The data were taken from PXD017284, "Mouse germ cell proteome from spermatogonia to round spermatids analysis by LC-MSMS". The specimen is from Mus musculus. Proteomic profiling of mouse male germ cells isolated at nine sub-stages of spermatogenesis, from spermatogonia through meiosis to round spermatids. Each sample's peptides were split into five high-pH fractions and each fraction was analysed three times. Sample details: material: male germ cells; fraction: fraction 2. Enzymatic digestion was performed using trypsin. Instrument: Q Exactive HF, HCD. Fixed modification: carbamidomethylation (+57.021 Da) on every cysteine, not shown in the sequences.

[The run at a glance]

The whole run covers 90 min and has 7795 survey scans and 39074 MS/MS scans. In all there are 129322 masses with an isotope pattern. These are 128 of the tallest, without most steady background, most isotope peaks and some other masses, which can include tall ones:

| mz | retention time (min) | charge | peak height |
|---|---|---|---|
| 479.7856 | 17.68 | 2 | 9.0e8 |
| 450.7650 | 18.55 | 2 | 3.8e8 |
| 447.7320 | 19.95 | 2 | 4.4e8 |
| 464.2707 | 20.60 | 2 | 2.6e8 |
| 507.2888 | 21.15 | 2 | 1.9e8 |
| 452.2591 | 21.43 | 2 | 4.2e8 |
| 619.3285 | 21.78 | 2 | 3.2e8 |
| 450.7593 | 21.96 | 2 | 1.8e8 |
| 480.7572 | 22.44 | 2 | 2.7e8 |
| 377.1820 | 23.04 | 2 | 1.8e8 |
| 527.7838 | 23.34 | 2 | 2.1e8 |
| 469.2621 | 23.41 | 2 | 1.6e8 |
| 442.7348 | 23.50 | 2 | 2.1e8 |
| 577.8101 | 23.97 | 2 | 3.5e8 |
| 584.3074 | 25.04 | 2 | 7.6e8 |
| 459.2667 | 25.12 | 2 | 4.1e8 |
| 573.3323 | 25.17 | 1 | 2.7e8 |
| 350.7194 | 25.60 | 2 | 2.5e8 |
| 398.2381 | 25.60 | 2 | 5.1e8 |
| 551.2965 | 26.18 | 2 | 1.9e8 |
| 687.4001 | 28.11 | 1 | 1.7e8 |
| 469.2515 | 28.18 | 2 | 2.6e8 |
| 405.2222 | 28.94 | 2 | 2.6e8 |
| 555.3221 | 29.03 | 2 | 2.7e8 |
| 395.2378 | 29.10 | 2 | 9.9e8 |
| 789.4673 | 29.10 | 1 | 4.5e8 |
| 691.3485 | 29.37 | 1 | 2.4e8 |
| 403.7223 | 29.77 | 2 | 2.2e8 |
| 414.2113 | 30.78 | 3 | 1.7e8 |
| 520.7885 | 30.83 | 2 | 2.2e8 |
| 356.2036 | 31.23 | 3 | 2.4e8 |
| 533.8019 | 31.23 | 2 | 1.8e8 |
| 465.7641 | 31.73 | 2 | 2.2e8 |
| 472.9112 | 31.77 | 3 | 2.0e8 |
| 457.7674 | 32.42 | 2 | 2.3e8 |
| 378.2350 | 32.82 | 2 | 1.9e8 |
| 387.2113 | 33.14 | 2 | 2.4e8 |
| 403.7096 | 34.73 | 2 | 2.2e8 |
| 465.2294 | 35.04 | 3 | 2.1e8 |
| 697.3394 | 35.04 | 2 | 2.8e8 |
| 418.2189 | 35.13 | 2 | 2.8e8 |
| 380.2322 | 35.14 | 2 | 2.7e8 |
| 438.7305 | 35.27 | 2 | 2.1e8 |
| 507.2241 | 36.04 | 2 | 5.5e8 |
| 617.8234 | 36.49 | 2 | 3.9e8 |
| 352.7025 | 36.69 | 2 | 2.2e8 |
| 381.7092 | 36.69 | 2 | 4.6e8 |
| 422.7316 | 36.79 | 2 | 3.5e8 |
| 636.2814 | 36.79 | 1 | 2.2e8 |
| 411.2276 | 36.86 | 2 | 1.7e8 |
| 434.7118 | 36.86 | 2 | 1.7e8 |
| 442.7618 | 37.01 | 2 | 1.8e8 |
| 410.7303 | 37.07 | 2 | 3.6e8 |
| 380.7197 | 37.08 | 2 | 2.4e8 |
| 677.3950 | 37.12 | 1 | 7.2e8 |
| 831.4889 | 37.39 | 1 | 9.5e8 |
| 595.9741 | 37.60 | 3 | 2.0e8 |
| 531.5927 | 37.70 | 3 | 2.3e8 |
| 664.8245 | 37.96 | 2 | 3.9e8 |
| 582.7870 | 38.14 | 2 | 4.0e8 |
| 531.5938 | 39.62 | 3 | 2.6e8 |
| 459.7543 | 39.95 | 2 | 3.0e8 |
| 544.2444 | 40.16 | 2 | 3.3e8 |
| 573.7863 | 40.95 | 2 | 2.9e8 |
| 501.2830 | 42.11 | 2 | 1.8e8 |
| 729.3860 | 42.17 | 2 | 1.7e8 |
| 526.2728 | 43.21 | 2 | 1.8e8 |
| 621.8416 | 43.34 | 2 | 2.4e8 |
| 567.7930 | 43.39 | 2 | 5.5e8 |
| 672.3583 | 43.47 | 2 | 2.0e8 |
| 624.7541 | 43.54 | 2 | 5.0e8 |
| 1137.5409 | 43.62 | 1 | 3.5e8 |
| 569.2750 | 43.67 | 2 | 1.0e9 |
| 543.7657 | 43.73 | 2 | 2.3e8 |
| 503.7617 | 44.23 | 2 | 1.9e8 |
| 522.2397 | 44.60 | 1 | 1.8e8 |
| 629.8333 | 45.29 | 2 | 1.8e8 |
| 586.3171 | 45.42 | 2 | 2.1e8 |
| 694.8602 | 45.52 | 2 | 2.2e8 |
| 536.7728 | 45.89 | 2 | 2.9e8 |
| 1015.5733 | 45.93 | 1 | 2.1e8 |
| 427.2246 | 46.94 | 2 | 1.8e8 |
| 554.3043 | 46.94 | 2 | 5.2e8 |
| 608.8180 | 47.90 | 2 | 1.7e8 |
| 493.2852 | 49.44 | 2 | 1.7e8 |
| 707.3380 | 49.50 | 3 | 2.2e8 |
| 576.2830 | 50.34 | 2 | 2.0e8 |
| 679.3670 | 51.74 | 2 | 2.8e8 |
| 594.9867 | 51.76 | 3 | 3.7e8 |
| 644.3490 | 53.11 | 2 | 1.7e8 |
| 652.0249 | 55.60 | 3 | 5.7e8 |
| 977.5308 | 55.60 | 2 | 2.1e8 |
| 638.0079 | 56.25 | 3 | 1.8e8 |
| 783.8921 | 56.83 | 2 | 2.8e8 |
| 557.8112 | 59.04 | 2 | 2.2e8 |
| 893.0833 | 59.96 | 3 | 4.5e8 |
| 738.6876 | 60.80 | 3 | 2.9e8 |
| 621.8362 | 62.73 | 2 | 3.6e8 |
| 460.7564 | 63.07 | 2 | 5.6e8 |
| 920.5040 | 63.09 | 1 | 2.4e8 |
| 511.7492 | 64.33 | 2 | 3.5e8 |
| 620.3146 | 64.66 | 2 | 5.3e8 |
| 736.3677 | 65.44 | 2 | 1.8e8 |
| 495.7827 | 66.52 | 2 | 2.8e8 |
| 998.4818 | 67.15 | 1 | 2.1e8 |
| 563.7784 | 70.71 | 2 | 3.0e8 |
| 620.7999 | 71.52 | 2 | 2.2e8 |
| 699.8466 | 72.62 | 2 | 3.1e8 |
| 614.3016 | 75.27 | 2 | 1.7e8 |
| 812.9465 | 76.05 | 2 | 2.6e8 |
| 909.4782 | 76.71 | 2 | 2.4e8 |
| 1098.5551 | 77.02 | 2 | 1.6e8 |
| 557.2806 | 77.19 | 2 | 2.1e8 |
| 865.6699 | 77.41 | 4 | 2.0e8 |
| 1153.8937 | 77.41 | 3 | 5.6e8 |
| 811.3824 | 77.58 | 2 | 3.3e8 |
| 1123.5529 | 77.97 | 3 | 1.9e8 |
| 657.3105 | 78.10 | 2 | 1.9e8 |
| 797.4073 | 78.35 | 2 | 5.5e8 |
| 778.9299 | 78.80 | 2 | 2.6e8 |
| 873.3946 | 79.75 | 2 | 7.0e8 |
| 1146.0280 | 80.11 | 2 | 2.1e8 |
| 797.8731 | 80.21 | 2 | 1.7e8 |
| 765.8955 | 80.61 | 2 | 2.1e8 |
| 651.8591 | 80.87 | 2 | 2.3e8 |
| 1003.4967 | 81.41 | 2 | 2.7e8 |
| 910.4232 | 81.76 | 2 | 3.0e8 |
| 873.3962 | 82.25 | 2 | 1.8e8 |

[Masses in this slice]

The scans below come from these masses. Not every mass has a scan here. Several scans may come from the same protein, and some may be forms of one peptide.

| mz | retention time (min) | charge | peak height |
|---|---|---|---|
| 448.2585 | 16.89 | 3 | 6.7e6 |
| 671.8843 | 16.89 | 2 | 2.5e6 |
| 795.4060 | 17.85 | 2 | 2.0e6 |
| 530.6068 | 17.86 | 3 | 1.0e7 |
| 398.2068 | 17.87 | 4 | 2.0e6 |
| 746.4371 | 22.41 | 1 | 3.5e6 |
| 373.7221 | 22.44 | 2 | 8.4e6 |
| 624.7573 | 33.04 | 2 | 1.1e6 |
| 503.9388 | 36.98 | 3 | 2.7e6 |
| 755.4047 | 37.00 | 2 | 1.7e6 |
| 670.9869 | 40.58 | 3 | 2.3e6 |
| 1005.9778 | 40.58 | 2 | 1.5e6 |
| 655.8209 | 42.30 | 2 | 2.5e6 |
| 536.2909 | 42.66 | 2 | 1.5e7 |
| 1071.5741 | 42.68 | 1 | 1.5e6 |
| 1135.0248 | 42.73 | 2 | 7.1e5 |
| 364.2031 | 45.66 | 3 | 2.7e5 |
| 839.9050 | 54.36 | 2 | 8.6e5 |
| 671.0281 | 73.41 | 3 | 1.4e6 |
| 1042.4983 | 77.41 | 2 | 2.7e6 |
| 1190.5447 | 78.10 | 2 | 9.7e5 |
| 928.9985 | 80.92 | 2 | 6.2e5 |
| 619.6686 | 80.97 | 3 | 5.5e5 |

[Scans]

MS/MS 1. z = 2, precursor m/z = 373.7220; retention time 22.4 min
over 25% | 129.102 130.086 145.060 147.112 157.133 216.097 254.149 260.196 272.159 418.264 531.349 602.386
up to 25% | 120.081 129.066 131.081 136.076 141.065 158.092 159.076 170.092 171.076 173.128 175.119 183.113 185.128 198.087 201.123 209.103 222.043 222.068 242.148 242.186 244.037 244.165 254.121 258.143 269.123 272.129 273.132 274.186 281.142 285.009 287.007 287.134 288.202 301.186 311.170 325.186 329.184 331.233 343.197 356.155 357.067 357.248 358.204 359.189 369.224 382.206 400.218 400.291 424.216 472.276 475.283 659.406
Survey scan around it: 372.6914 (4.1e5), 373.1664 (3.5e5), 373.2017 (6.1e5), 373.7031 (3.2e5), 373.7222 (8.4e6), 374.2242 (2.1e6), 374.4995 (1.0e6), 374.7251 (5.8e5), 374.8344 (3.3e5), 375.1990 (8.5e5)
Sequences that fit:
#1 SGAISAIK, high, 99%
Explained peaks:
| m/z | ion |
|---|---|
| 129.066 | internal GA |
| 129.102 | y1-H2O |
| 130.086 | y1-NH3 |
| 131.081 | internal SA-CO |
| 141.065 | internal SA-H2O |
| 145.060 | b2 |
| 147.112 | y1 |
| 157.133 | internal AI-CO |
| 159.076 | internal SA |
| 185.128 | internal AI |
| 198.087 | b3-H2O |
| 201.123 | y4-NH3++ |
| 216.097 | b3 |
| 242.148 | internal GAI |
| 242.186 | y2-H2O |
| 254.149 | internal AIS-H2O |
| 260.196 | y2 |
| 272.159 | internal AIS |
| 301.186 | a4 |
| 311.170 | b4-H2O |
| 329.184 | b4 |
| 331.233 | y3 |
| 343.197 | internal AISA |
| 418.264 | y4 |
| 531.349 | y5 |
| 602.386 | y6 |
| 659.406 | y7 |

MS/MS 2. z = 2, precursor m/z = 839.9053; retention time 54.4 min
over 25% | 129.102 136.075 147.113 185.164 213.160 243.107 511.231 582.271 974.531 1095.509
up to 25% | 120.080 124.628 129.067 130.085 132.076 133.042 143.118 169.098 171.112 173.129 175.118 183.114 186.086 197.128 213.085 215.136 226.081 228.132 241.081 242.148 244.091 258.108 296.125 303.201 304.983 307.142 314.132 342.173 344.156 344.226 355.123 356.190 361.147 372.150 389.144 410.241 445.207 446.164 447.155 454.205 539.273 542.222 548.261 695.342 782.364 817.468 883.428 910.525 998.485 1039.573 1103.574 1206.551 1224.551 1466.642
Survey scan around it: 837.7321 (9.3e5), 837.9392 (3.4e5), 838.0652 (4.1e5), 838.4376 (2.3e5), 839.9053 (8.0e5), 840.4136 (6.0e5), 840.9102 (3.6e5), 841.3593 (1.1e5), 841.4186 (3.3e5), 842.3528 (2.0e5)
Sequences that fit:
#1 VLGGQEPDTSIAGFCK, high, 99%
Explained peaks:
| m/z | ion |
|---|---|
| 120.080 | immonium F |
| 129.067 | internal AG |
| 129.102 | y1-H2O |
| 130.085 | y1-NH3 |
| 133.042 | immonium C(cam) |
| 143.118 | internal LG-CO |
| 147.113 | y1 |
| 171.112 | internal LG |
| 185.164 | a2 |
| 186.086 | internal GQ |
| 213.085 | internal PD |
| 213.160 | b2 |
| 228.132 | internal LGG |
| 242.148 | internal IAG |
| 243.107 | internal GGQ |
| 258.108 | internal QE |
| 296.125 | internal PDT-H2O |
| 307.142 | y2 |
| 314.132 | internal PDT |
| 356.190 | internal LGGQ |
| 372.150 | internal GGQE |
| 454.205 | y3 |
| 511.231 | y4 |
| 548.261 | y10++ |
| 582.271 | y5 |
| 695.342 | y6 |
| 883.428 | y8 |
| 1095.509 | y10 |
| 1206.551 | y11-H2O |
| 1224.551 | y11 |
| 1466.642 | y14 |

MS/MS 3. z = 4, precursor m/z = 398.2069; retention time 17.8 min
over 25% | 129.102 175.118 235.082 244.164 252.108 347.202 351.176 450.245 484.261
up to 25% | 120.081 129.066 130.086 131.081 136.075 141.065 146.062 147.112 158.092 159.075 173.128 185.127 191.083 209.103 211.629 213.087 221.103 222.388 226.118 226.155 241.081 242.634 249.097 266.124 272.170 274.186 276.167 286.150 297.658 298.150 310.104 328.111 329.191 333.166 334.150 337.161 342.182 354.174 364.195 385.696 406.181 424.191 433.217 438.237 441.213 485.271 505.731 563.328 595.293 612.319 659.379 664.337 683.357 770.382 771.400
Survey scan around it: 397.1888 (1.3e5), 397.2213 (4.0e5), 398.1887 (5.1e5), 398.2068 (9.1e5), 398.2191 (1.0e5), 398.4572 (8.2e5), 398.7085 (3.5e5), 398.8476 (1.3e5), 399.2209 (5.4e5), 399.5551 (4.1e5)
Sequences that fit:
#1 NHVVLQESAQHATR, high, 99%
Explained peaks:
| m/z | ion |
|---|---|
| 131.081 | internal SA-CO |
| 141.065 | internal SA-H2O |
| 158.092 | y1-NH3 |
| 159.075 | internal SA |
| 175.118 | y1 |
| 209.103 | internal HA |
| 235.082 | b2-NH3 |
| 242.634 | y4++ |
| 252.108 | b2 |
| 266.124 | internal QH |
| 276.167 | y2 |
| 297.658 | y5-H2O++ |
| 298.150 | y5-NH3++ |
| 329.191 | y3-H2O |
| 333.166 | b3-H2O |
| 334.150 | b3-NH3 |
| 337.161 | internal AQH |
| 342.182 | y6++ |
| 347.202 | y3 |
| 351.176 | b3 |
| 385.696 | y7++ |
| 424.191 | internal SAQH |
| 433.217 | b4-NH3 |
| 441.213 | y8-H2O++ |
| 450.245 | b4 |
| 484.261 | y4 |
| 505.731 | y9-NH3++ |
| 563.328 | b5 |
| 595.293 | y5-NH3 |
| 612.319 | y5 |
| 683.357 | y6 |
| 770.382 | y7 |

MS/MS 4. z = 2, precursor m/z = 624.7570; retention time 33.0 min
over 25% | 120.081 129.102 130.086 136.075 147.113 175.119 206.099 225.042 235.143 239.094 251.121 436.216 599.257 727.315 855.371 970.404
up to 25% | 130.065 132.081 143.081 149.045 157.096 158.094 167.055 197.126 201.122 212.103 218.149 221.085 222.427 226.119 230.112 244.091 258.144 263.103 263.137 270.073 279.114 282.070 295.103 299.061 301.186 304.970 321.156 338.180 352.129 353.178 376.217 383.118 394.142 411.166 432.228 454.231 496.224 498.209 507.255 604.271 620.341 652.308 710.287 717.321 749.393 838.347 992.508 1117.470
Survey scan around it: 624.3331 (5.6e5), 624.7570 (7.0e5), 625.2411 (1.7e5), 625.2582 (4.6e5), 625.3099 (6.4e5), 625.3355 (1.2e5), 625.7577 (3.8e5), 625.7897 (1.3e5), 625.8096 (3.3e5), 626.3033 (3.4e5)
Sequences that fit:
#1 MFDQQTCYR, high, 99%
Explained peaks:
| m/z | ion |
|---|---|
| 120.081 | immonium F |
| 136.075 | immonium Y |
| 158.094 | y1-NH3 |
| 175.119 | y1 |
| 212.103 | internal QT-H2O |
| 230.112 | internal QT |
| 244.091 | internal DQ |
| 251.121 | a2 |
| 263.103 | internal FD |
| 279.114 | b2 |
| 321.156 | y2-NH3 |
| 338.180 | y2 |
| 394.142 | b3 |
| 498.209 | y3 |
| 599.257 | y4 |
| 710.287 | y5-NH3 |
| 727.315 | y5 |
| 838.347 | y6-NH3 |
| 855.371 | y6 |
| 970.404 | y7 |
| 1117.470 | y8 |
Another precursor seems to contribute: AALDKELMTQK (2+), giving b2 143.081, y1 147.113, y3 376.217, y4 507.255, y5 620.341, y8 992.508

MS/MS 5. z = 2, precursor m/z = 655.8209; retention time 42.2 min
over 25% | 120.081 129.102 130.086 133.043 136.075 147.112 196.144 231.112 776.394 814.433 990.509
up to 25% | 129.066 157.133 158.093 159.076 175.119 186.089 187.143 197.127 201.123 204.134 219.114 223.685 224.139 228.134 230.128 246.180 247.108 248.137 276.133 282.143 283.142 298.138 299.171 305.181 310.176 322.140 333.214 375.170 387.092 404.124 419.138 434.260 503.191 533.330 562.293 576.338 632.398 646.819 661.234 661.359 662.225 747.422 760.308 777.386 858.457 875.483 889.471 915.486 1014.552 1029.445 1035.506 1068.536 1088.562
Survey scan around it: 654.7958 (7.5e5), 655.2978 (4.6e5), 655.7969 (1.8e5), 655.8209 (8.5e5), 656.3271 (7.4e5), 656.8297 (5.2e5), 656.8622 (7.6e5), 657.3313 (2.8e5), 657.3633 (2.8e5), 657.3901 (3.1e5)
Sequences that fit:
#1 QFCQDVVTSVK, high, 99%
Explained peaks:
| m/z | ion |
|---|---|
| 120.081 | immonium F |
| 129.102 | y1-H2O |
| 130.086 | y1-NH3 |
| 133.043 | immonium C(cam) |
| 147.112 | y1 |
| 246.180 | y2 |
| 248.137 | a2 |
| 276.133 | b2 |
| 333.214 | y3 |
| 404.124 | internal CQD |
| 419.138 | b3-NH3 |
| 434.260 | y4 |
| 503.191 | internal CQDV |
| 533.330 | y5 |
| 632.398 | y6 |
| 646.819 | precursor-H2O++ |
| 661.234 | b5-H2O |
| 662.225 | b5-NH3 |
| 747.422 | y7 |
| 760.308 | b6-H2O |
| 858.457 | y8-NH3 |
| 875.483 | y8 |
| 1035.506 | y9 |

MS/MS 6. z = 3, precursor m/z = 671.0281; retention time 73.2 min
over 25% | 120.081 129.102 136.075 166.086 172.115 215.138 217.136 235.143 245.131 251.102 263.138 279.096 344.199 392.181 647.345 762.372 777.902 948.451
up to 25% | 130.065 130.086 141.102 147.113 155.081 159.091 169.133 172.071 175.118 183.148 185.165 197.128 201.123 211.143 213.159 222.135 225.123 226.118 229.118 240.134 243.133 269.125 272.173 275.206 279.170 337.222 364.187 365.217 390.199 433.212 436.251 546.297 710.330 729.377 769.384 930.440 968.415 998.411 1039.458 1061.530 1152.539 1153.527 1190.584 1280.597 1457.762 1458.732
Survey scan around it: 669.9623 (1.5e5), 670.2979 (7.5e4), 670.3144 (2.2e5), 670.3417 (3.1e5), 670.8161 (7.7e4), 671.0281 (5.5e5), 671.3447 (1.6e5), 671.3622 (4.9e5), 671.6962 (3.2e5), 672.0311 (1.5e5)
Sequences that fit:
#1 MLVIPPGLSEEEEALQKK, fairly high, 90%
Explained peaks:
| m/z | ion |
|---|---|
| 129.102 | y1-H2O |
| 130.086 | y1-NH3 |
| 147.113 | y1 |
| 217.136 | a2 |
| 245.131 | b2 |
| 275.206 | y2 |
| 344.199 | b3 |
| 365.217 | internal IPPG |
| 729.377 | y13++ |
| 769.384 | y14-NH3++ |
| 777.902 | y14++ |
| 1190.584 | y10 |

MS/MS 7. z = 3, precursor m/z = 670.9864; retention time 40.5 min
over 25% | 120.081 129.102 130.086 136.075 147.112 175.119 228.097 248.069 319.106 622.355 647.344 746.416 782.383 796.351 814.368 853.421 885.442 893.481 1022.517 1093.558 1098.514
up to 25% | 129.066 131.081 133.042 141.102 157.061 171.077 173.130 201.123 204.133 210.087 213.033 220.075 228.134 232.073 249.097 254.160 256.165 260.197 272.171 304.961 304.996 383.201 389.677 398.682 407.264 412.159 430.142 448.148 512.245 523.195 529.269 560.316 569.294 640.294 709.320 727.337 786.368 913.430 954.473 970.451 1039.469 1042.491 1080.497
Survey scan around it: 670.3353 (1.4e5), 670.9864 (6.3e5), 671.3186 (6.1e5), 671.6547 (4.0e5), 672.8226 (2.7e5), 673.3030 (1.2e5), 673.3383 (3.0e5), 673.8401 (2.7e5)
Sequences that fit:
#1 RPEEQSSVGSTACTNFLK, high, 99%
Explained peaks:
| m/z | ion |
|---|---|
| 120.081 | immonium F |
| 129.102 | y1-H2O |
| 130.086 | y1-NH3 |
| 133.042 | immonium C(cam) |
| 147.112 | y1 |
| 204.133 | y3++ |
| 254.160 | b2 |
| 260.197 | y2 |
| 383.201 | b3 |
| 398.682 | b7-H2O++ |
| 407.264 | y3 |
| 512.245 | b4 |
| 523.195 | internal CTNF |
| 622.355 | y5 |
| 640.294 | b5 |
| 709.320 | b6-H2O |
| 727.337 | b6 |
| 782.383 | y6 |
| 786.368 | a7 |
| 796.351 | b7-H2O |
| 814.368 | b7 |
| 853.421 | y7 |
| 885.442 | a8 |
| 913.430 | b8 |
| 954.473 | y8 |
| 970.451 | b9 |
| 1039.469 | b10-H2O |
| 1080.497 | y10-H2O |
| 1098.514 | y10 |
Another precursor seems to contribute: SCAEFVSGSQLR (2+), giving y1 175.119, b2 248.069, b3 319.106, b4 448.148, y5 560.316, y6 647.344, y7 746.416, y8 893.481, y9 1022.517, y10 1093.558

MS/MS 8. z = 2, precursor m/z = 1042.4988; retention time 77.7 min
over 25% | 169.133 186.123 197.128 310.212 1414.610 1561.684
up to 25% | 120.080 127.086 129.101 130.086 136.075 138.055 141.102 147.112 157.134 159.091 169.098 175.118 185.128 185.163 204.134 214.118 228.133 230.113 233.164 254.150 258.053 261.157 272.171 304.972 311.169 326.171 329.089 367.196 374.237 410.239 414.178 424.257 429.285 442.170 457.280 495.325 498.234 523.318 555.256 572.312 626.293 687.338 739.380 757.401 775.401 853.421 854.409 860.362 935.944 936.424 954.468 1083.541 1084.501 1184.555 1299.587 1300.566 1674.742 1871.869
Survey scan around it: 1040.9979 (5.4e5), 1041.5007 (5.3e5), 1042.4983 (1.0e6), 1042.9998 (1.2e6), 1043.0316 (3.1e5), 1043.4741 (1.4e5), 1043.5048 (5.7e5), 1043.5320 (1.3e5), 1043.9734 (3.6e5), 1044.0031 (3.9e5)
Sequences that fit:
#1 NVPVLFN(deam)DTETNLAGMYGK, high, 98%
Explained peaks:
| m/z | ion |
|---|---|
| 120.080 | immonium F |
| 129.101 | y1-H2O |
| 130.086 | y1-NH3 |
| 136.075 | immonium Y |
| 147.112 | y1 |
| 157.134 | internal LA-CO |
| 169.133 | internal VP-CO |
| 185.128 | internal LA |
| 186.123 | a2 |
| 197.128 | internal VP |
| 204.134 | y2 |
| 214.118 | b2 |
| 228.133 | internal NL |
| 233.164 | internal LF-CO |
| 261.157 | internal LF |
| 310.212 | internal PVL |
| 311.169 | b3 |
| 367.196 | y3 |
| 410.239 | b4 |
| 457.280 | internal PVLF |
| 495.325 | a5 |
| 498.234 | y4 |
| 523.318 | b5 |
| 555.256 | y5 |
| 626.293 | y6 |
| 739.380 | y7 |
| 853.421 | y8 |
| 935.944 | y17++ |
| 954.468 | y9 |
| 1184.555 | y11 |
| 1299.587 | y12 |
| 1414.610 | y13 |
| 1561.684 | y14 |
| 1674.742 | y15 |

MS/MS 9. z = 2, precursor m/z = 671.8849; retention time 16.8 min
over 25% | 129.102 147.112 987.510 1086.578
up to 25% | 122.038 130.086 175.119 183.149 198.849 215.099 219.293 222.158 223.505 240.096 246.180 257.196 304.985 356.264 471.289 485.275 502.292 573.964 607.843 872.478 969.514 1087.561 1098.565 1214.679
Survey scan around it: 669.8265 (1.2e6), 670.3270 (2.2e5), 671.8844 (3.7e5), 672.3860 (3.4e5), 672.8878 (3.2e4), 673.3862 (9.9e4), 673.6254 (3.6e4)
Sequences that fit:
#1 KKVDELQQQVK, high, 99%
Explained peaks:
| m/z | ion |
|---|---|
| 129.102 | y1-H2O |
| 130.086 | y1-NH3 |
| 147.112 | y1 |
| 246.180 | y2 |
| 257.196 | b2 |
| 356.264 | b3 |
| 471.289 | b4 |
| 485.275 | b8++ |
| 502.292 | y4 |
| 607.843 | y10++ |
| 872.478 | y7 |
| 969.514 | y8-H2O |
| 987.510 | y8 |
| 1086.578 | y9 |
| 1214.679 | y10 |

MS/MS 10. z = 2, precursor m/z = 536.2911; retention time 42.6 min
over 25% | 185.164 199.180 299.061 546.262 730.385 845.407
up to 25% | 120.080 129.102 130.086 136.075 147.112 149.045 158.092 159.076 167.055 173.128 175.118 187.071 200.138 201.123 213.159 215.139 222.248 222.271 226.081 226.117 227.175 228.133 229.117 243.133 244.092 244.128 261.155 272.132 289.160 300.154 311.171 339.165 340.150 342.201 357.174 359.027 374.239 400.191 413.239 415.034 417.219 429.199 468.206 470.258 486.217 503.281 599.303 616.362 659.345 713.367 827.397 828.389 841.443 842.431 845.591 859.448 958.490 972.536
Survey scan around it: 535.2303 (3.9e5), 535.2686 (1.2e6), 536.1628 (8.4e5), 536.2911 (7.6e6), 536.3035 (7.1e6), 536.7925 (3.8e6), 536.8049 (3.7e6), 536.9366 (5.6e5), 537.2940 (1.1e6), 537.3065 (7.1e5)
Sequences that fit:
#1 LLDALEQNR, high, 99%
Explained peaks:
| m/z | ion |
|---|---|
| 158.092 | y1-NH3 |
| 159.076 | internal DA-CO |
| 175.118 | y1 |
| 187.071 | internal DA |
| 199.180 | a2 |
| 201.123 | internal LD-CO |
| 215.139 | internal LE-CO |
| 227.175 | b2 |
| 229.117 | internal LD |
| 243.133 | internal LE |
| 272.132 | y2-NH3 |
| 289.160 | y2 |
| 300.154 | internal LDA |
| 342.201 | b3 |
| 400.191 | y3-NH3 |
| 413.239 | b4 |
| 417.219 | y3 |
| 429.199 | internal DALE |
| 546.262 | y4 |
| 659.345 | y5 |
| 730.385 | y6 |
| 827.397 | y7-H2O |
| 828.389 | y7-NH3 |
| 845.407 | y7 |
| 958.490 | y8 |
Another precursor seems to contribute: VLENIELNK (2+), giving y1 147.112, b2 213.159, y2 261.155, y3 374.239, y4 503.281, y5 616.362, y7 859.448, y8 972.536

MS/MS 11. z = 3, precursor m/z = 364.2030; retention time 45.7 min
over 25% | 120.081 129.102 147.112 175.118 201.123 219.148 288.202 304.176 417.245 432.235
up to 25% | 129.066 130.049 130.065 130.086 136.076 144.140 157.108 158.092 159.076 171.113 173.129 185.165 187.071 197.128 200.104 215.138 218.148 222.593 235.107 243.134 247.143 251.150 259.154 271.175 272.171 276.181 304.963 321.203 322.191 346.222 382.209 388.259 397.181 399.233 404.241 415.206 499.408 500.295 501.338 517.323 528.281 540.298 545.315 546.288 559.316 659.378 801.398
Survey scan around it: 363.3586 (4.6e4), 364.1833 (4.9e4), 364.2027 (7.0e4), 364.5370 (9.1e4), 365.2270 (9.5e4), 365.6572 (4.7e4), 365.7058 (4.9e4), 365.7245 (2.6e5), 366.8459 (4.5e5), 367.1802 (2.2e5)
Sequences that fit:
#1 RFQLEELR, high, 99%
Explained peaks:
| m/z | ion |
|---|---|
| 120.081 | immonium F |
| 157.108 | y1-H2O |
| 158.092 | y1-NH3 |
| 175.118 | y1 |
| 215.138 | internal LE-CO |
| 243.134 | internal LE |
| 271.175 | y2-NH3 |
| 276.181 | a2 |
| 288.202 | y2 |
| 304.176 | b2 |
| 399.233 | y3-H2O |
| 404.241 | a3 |
| 415.206 | b3-NH3 |
| 417.245 | y3 |
| 432.235 | b3 |
| 517.323 | a4 |
| 528.281 | y4-H2O |
| 545.315 | b4 |
| 546.288 | y4 |
| 659.378 | y5 |

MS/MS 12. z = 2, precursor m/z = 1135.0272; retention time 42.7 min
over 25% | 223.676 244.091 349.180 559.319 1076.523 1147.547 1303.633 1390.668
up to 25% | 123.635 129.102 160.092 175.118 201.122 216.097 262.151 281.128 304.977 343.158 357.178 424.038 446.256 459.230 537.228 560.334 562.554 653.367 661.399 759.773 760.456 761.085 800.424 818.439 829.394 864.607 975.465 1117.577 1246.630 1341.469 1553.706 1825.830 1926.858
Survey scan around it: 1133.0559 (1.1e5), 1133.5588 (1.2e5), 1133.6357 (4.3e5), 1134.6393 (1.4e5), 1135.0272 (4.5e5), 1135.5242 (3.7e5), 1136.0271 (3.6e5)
Sequences that fit:
#1 NEVTGTNYSGVATCQQPLSSR, high, 99%
Explained peaks:
| m/z | ion |
|---|---|
| 175.118 | y1 |
| 201.122 | internal VT |
| 216.097 | a2 |
| 244.091 | b2 |
| 262.151 | y2 |
| 343.158 | b3 |
| 349.180 | y3 |
| 559.319 | y5 |
| 975.465 | y8 |
| 1076.523 | y9 |
| 1147.547 | y10 |
| 1246.630 | y11 |
| 1303.633 | y12 |
| 1390.668 | y13 |
| 1825.830 | y17 |

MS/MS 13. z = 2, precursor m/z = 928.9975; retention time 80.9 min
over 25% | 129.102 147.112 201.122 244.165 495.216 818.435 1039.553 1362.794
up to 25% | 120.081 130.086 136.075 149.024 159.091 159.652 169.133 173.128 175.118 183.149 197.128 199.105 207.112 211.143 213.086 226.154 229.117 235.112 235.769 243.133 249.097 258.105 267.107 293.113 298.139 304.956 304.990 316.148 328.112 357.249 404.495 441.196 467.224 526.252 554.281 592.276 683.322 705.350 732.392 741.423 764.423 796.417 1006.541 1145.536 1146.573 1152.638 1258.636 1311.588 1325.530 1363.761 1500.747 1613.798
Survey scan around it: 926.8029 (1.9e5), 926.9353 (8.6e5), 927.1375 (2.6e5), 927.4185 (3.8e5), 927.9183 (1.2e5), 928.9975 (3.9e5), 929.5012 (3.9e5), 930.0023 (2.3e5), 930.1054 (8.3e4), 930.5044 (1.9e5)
Sequences that fit:
#1 DLEHPLLPDDILELPK, high, 99%
Explained peaks:
| m/z | ion |
|---|---|
| 129.102 | y1-H2O |
| 130.086 | y1-NH3 |
| 147.112 | y1 |
| 183.149 | internal PL-CO |
| 201.122 | a2 |
| 211.143 | internal PL |
| 213.086 | internal PD |
| 226.154 | y2-H2O |
| 229.117 | b2 |
| 243.133 | internal LE |
| 244.165 | y2 |
| 249.097 | internal EH-H2O |
| 267.107 | internal EH |
| 328.112 | internal PDD |
| 357.249 | y3 |
| 441.196 | internal LPDD |
| 467.224 | a4 |
| 495.216 | b4 |
| 554.281 | internal PDDIL |
| 592.276 | b5 |
| 683.322 | internal PDDILE |
| 705.350 | b6 |
| 741.423 | y13-H2O++ |
| 818.435 | b7 |
| 1039.553 | y9 |
| 1145.536 | b10 |
| 1152.638 | y10 |
| 1258.636 | b11 |
| 1362.794 | y12 |
| 1500.747 | b13 |

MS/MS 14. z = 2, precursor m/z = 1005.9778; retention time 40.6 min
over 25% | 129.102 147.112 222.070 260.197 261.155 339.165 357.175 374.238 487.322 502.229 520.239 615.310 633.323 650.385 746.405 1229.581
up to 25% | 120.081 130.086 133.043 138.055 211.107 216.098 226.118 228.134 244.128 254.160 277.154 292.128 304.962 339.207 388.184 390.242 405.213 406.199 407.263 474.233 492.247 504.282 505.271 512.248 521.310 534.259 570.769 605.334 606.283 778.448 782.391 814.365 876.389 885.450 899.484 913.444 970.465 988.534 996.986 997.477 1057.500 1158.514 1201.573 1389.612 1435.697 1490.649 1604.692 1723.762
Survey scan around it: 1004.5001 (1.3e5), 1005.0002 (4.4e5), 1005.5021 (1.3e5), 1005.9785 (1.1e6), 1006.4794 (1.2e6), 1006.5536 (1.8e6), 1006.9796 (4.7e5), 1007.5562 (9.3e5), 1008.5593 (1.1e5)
Same neutral mass as scan 7, in a different charge state and at about the same time. Recurring here: that scan's b4, b7, b8, b9, y1, y2, y3 and y6.
Sequences that fit:
#1 RPEEQSSVGSTACTNFLK, high, 99%
Explained peaks:
| m/z | ion |
|---|---|
| 120.081 | immonium F |
| 129.102 | y1-H2O |
| 130.086 | y1-NH3 |
| 133.043 | immonium C(cam) |
| 147.112 | y1 |
| 226.118 | internal SVG-H2O |
| 244.128 | internal SVG |
| 254.160 | b2 |
| 260.197 | y2 |
| 390.242 | y3-NH3 |
| 407.263 | y3 |
| 504.282 | y4-NH3 |
| 512.248 | b4 |
| 520.239 | b10-H2O++ |
| 521.310 | y4 |
| 570.769 | b11-H2O++ |
| 605.334 | y5-NH3 |
| 606.283 | b12-H2O++ |
| 782.391 | y6 |
| 814.365 | b7 |
| 876.389 | b16++ |
| 885.450 | a8 |
| 913.444 | b8 |
| 970.465 | b9 |
| 996.986 | precursor-H2O++ |
| 997.477 | precursor-NH3++ |
| 1057.500 | b10 |
| 1229.581 | b12 |
| 1389.612 | b13 |
| 1490.649 | b14 |
| 1604.692 | b15 |

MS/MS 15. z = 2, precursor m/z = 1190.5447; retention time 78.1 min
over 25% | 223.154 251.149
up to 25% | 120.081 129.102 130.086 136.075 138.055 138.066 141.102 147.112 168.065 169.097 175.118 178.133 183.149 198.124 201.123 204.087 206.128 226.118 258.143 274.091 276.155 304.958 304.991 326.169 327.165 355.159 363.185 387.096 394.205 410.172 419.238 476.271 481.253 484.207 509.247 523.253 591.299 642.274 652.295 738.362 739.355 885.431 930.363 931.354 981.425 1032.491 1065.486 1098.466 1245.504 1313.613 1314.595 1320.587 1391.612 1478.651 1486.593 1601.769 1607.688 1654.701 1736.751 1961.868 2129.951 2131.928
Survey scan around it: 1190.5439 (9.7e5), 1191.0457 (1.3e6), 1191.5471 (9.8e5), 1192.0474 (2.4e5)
Sequences that fit:
#1 HIPAPQEESACQFFFDLSEK, high, 99%
Explained peaks:
| m/z | ion |
|---|---|
| 120.081 | immonium F |
| 129.102 | y1-H2O |
| 130.086 | y1-NH3 |
| 141.102 | internal PA-CO |
| 147.112 | y1 |
| 169.097 | internal PA |
| 198.124 | internal PQ-CO |
| 201.123 | internal LS |
| 223.154 | a2 |
| 226.118 | internal PQ |
| 251.149 | b2 |
| 258.143 | y2-H2O |
| 276.155 | y2 |
| 355.159 | internal PQE |
| 363.185 | y3 |
| 394.205 | internal PAPQ |
| 410.172 | internal FFD |
| 419.238 | b4 |
| 476.271 | y4 |
| 523.253 | internal FFDL |
| 591.299 | y5 |
| 642.274 | internal PQEESA |
| 652.295 | y10-NH3++ |
| 738.362 | y6 |
| 885.431 | y7 |
| 981.425 | y16++ |
| 1032.491 | y8 |
| 1065.486 | y18++ |
| 1320.587 | y10 |
| 1391.612 | y11 |
| 1478.651 | y12 |
| 1607.688 | y13 |
| 1736.751 | y14 |
| 1961.868 | y16 |
| 2129.951 | y18 |

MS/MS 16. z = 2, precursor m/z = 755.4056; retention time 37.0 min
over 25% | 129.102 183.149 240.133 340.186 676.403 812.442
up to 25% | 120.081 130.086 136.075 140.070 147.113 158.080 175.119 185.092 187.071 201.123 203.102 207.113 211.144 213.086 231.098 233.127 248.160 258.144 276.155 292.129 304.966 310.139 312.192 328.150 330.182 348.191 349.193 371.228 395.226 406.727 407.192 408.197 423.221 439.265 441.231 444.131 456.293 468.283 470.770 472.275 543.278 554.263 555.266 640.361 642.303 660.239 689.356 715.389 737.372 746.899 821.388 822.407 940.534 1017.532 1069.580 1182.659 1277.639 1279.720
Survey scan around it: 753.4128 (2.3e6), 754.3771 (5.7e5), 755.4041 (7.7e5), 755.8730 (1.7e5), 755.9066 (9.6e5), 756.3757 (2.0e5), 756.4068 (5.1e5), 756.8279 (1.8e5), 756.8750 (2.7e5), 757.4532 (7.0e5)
Sequences that fit:
#1 ETPIEKPMQPLAR, high, 99%
Explained peaks:
| m/z | ion |
|---|---|
| 175.119 | y1 |
| 183.149 | internal PI-CO |
| 203.102 | a2 |
| 211.144 | internal PI |
| 213.086 | b2-H2O |
| 231.098 | b2 |
| 240.133 | internal EK-H2O |
| 258.144 | internal EK |
| 310.139 | b3-H2O |
| 312.192 | internal TPI |
| 328.150 | b3 |
| 340.186 | internal PIE |
| 371.228 | internal IEK |
| 406.727 | y7++ |
| 423.221 | b4-H2O |
| 439.265 | y4-NH3 |
| 441.231 | b4 |
| 456.293 | y4 |
| 468.283 | internal PIEK |
| 470.770 | y8++ |
| 640.361 | y11++ |
| 715.389 | y6 |
| 746.899 | precursor-NH3++ |
| 812.442 | y7 |
| 940.534 | y8 |
| 1069.580 | y9 |
| 1182.659 | y10 |
| 1279.720 | y11 |

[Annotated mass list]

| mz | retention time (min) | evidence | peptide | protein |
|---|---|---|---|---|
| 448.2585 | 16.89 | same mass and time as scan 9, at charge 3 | KKVDELQQQVK | Golga5 |
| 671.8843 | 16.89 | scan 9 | KKVDELQQQVK | Golga5 |
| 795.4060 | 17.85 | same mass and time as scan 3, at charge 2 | NHVVLQESAQHATR | Cwf19l1 |
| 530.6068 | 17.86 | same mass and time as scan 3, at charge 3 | NHVVLQESAQHATR | Cwf19l1 |
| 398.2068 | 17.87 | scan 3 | NHVVLQESAQHATR | Cwf19l1 |
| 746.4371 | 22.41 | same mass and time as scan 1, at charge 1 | SGAISAIK | Nelfe |
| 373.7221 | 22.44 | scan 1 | SGAISAIK | Nelfe |
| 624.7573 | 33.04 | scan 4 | MFDQQTCYR | Akap13 |
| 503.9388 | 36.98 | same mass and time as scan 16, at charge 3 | ETPIEKPMQPLAR | Akap13 |
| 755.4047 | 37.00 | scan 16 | ETPIEKPMQPLAR | Akap13 |
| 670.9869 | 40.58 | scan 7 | RPEEQSSVGSTACTNFLK | Esco2 |
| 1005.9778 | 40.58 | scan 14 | RPEEQSSVGSTACTNFLK | Esco2 |
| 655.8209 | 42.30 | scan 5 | QFCQDVVTSVK | Predicted gene 1140 (A2BH01) |
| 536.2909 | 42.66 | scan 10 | LLDALEQNR | Predicted gene 1140 (A2BH01) |
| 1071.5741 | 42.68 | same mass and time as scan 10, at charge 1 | LLDALEQNR | Predicted gene 1140 (A2BH01) |
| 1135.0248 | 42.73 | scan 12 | NEVTGTNYSGVATCQQPLSSR | Akap13 |
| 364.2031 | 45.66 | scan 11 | RFQLEELR | Atxn2l |
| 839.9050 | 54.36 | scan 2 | VLGGQEPDTSIAGFCK | Akap13 |
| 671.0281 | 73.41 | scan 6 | MLVIPPGLSEEEEALQKK | Nelfe |
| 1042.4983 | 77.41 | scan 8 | NVPVLFN(deam)DTETNLAGMYGK | Golga5 |
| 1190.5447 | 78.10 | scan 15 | HIPAPQEESACQFFFDLSEK | Cwf19l1 |
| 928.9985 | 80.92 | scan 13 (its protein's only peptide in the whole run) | DLEHPLLPDDILELPK | Rmi1 (rests on one peptide) |
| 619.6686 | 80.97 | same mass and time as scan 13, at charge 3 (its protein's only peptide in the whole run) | DLEHPLLPDDILELPK | Rmi1 (rests on one peptide) |

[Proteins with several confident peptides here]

- Scans 1 and 6: 2 peptides of Negative elongation factor E (Nelfe, P19426). These scans cover residues 1-18 and 71-78 of its 375 residues.
- Scans 2, 4, 12 and 16: 4 peptides of A-kinase anchor protein 13 (Akap13, E9Q394). These scans cover residues 421-441, 595-610, 1155-1167 and 1627-1635 of its 2776 residues.
- Scans 3 and 15: 2 peptides of CWF19-like protein 1 (Cwf19l1, Q8CI33). These scans cover residues 209-222 and 278-297 of its 537 residues.
- Scans 5 and 10: 2 peptides of Predicted gene 1140 (Gm14692, A2BH01). These scans cover residues 84-94 and 188-196 of its 229 residues.
- Scans 8 and 9: 2 peptides of Golgin subfamily A member 5 (Golga5, Q9QYE6). These scans cover residues 403-413 and 652-670 of its 729 residues.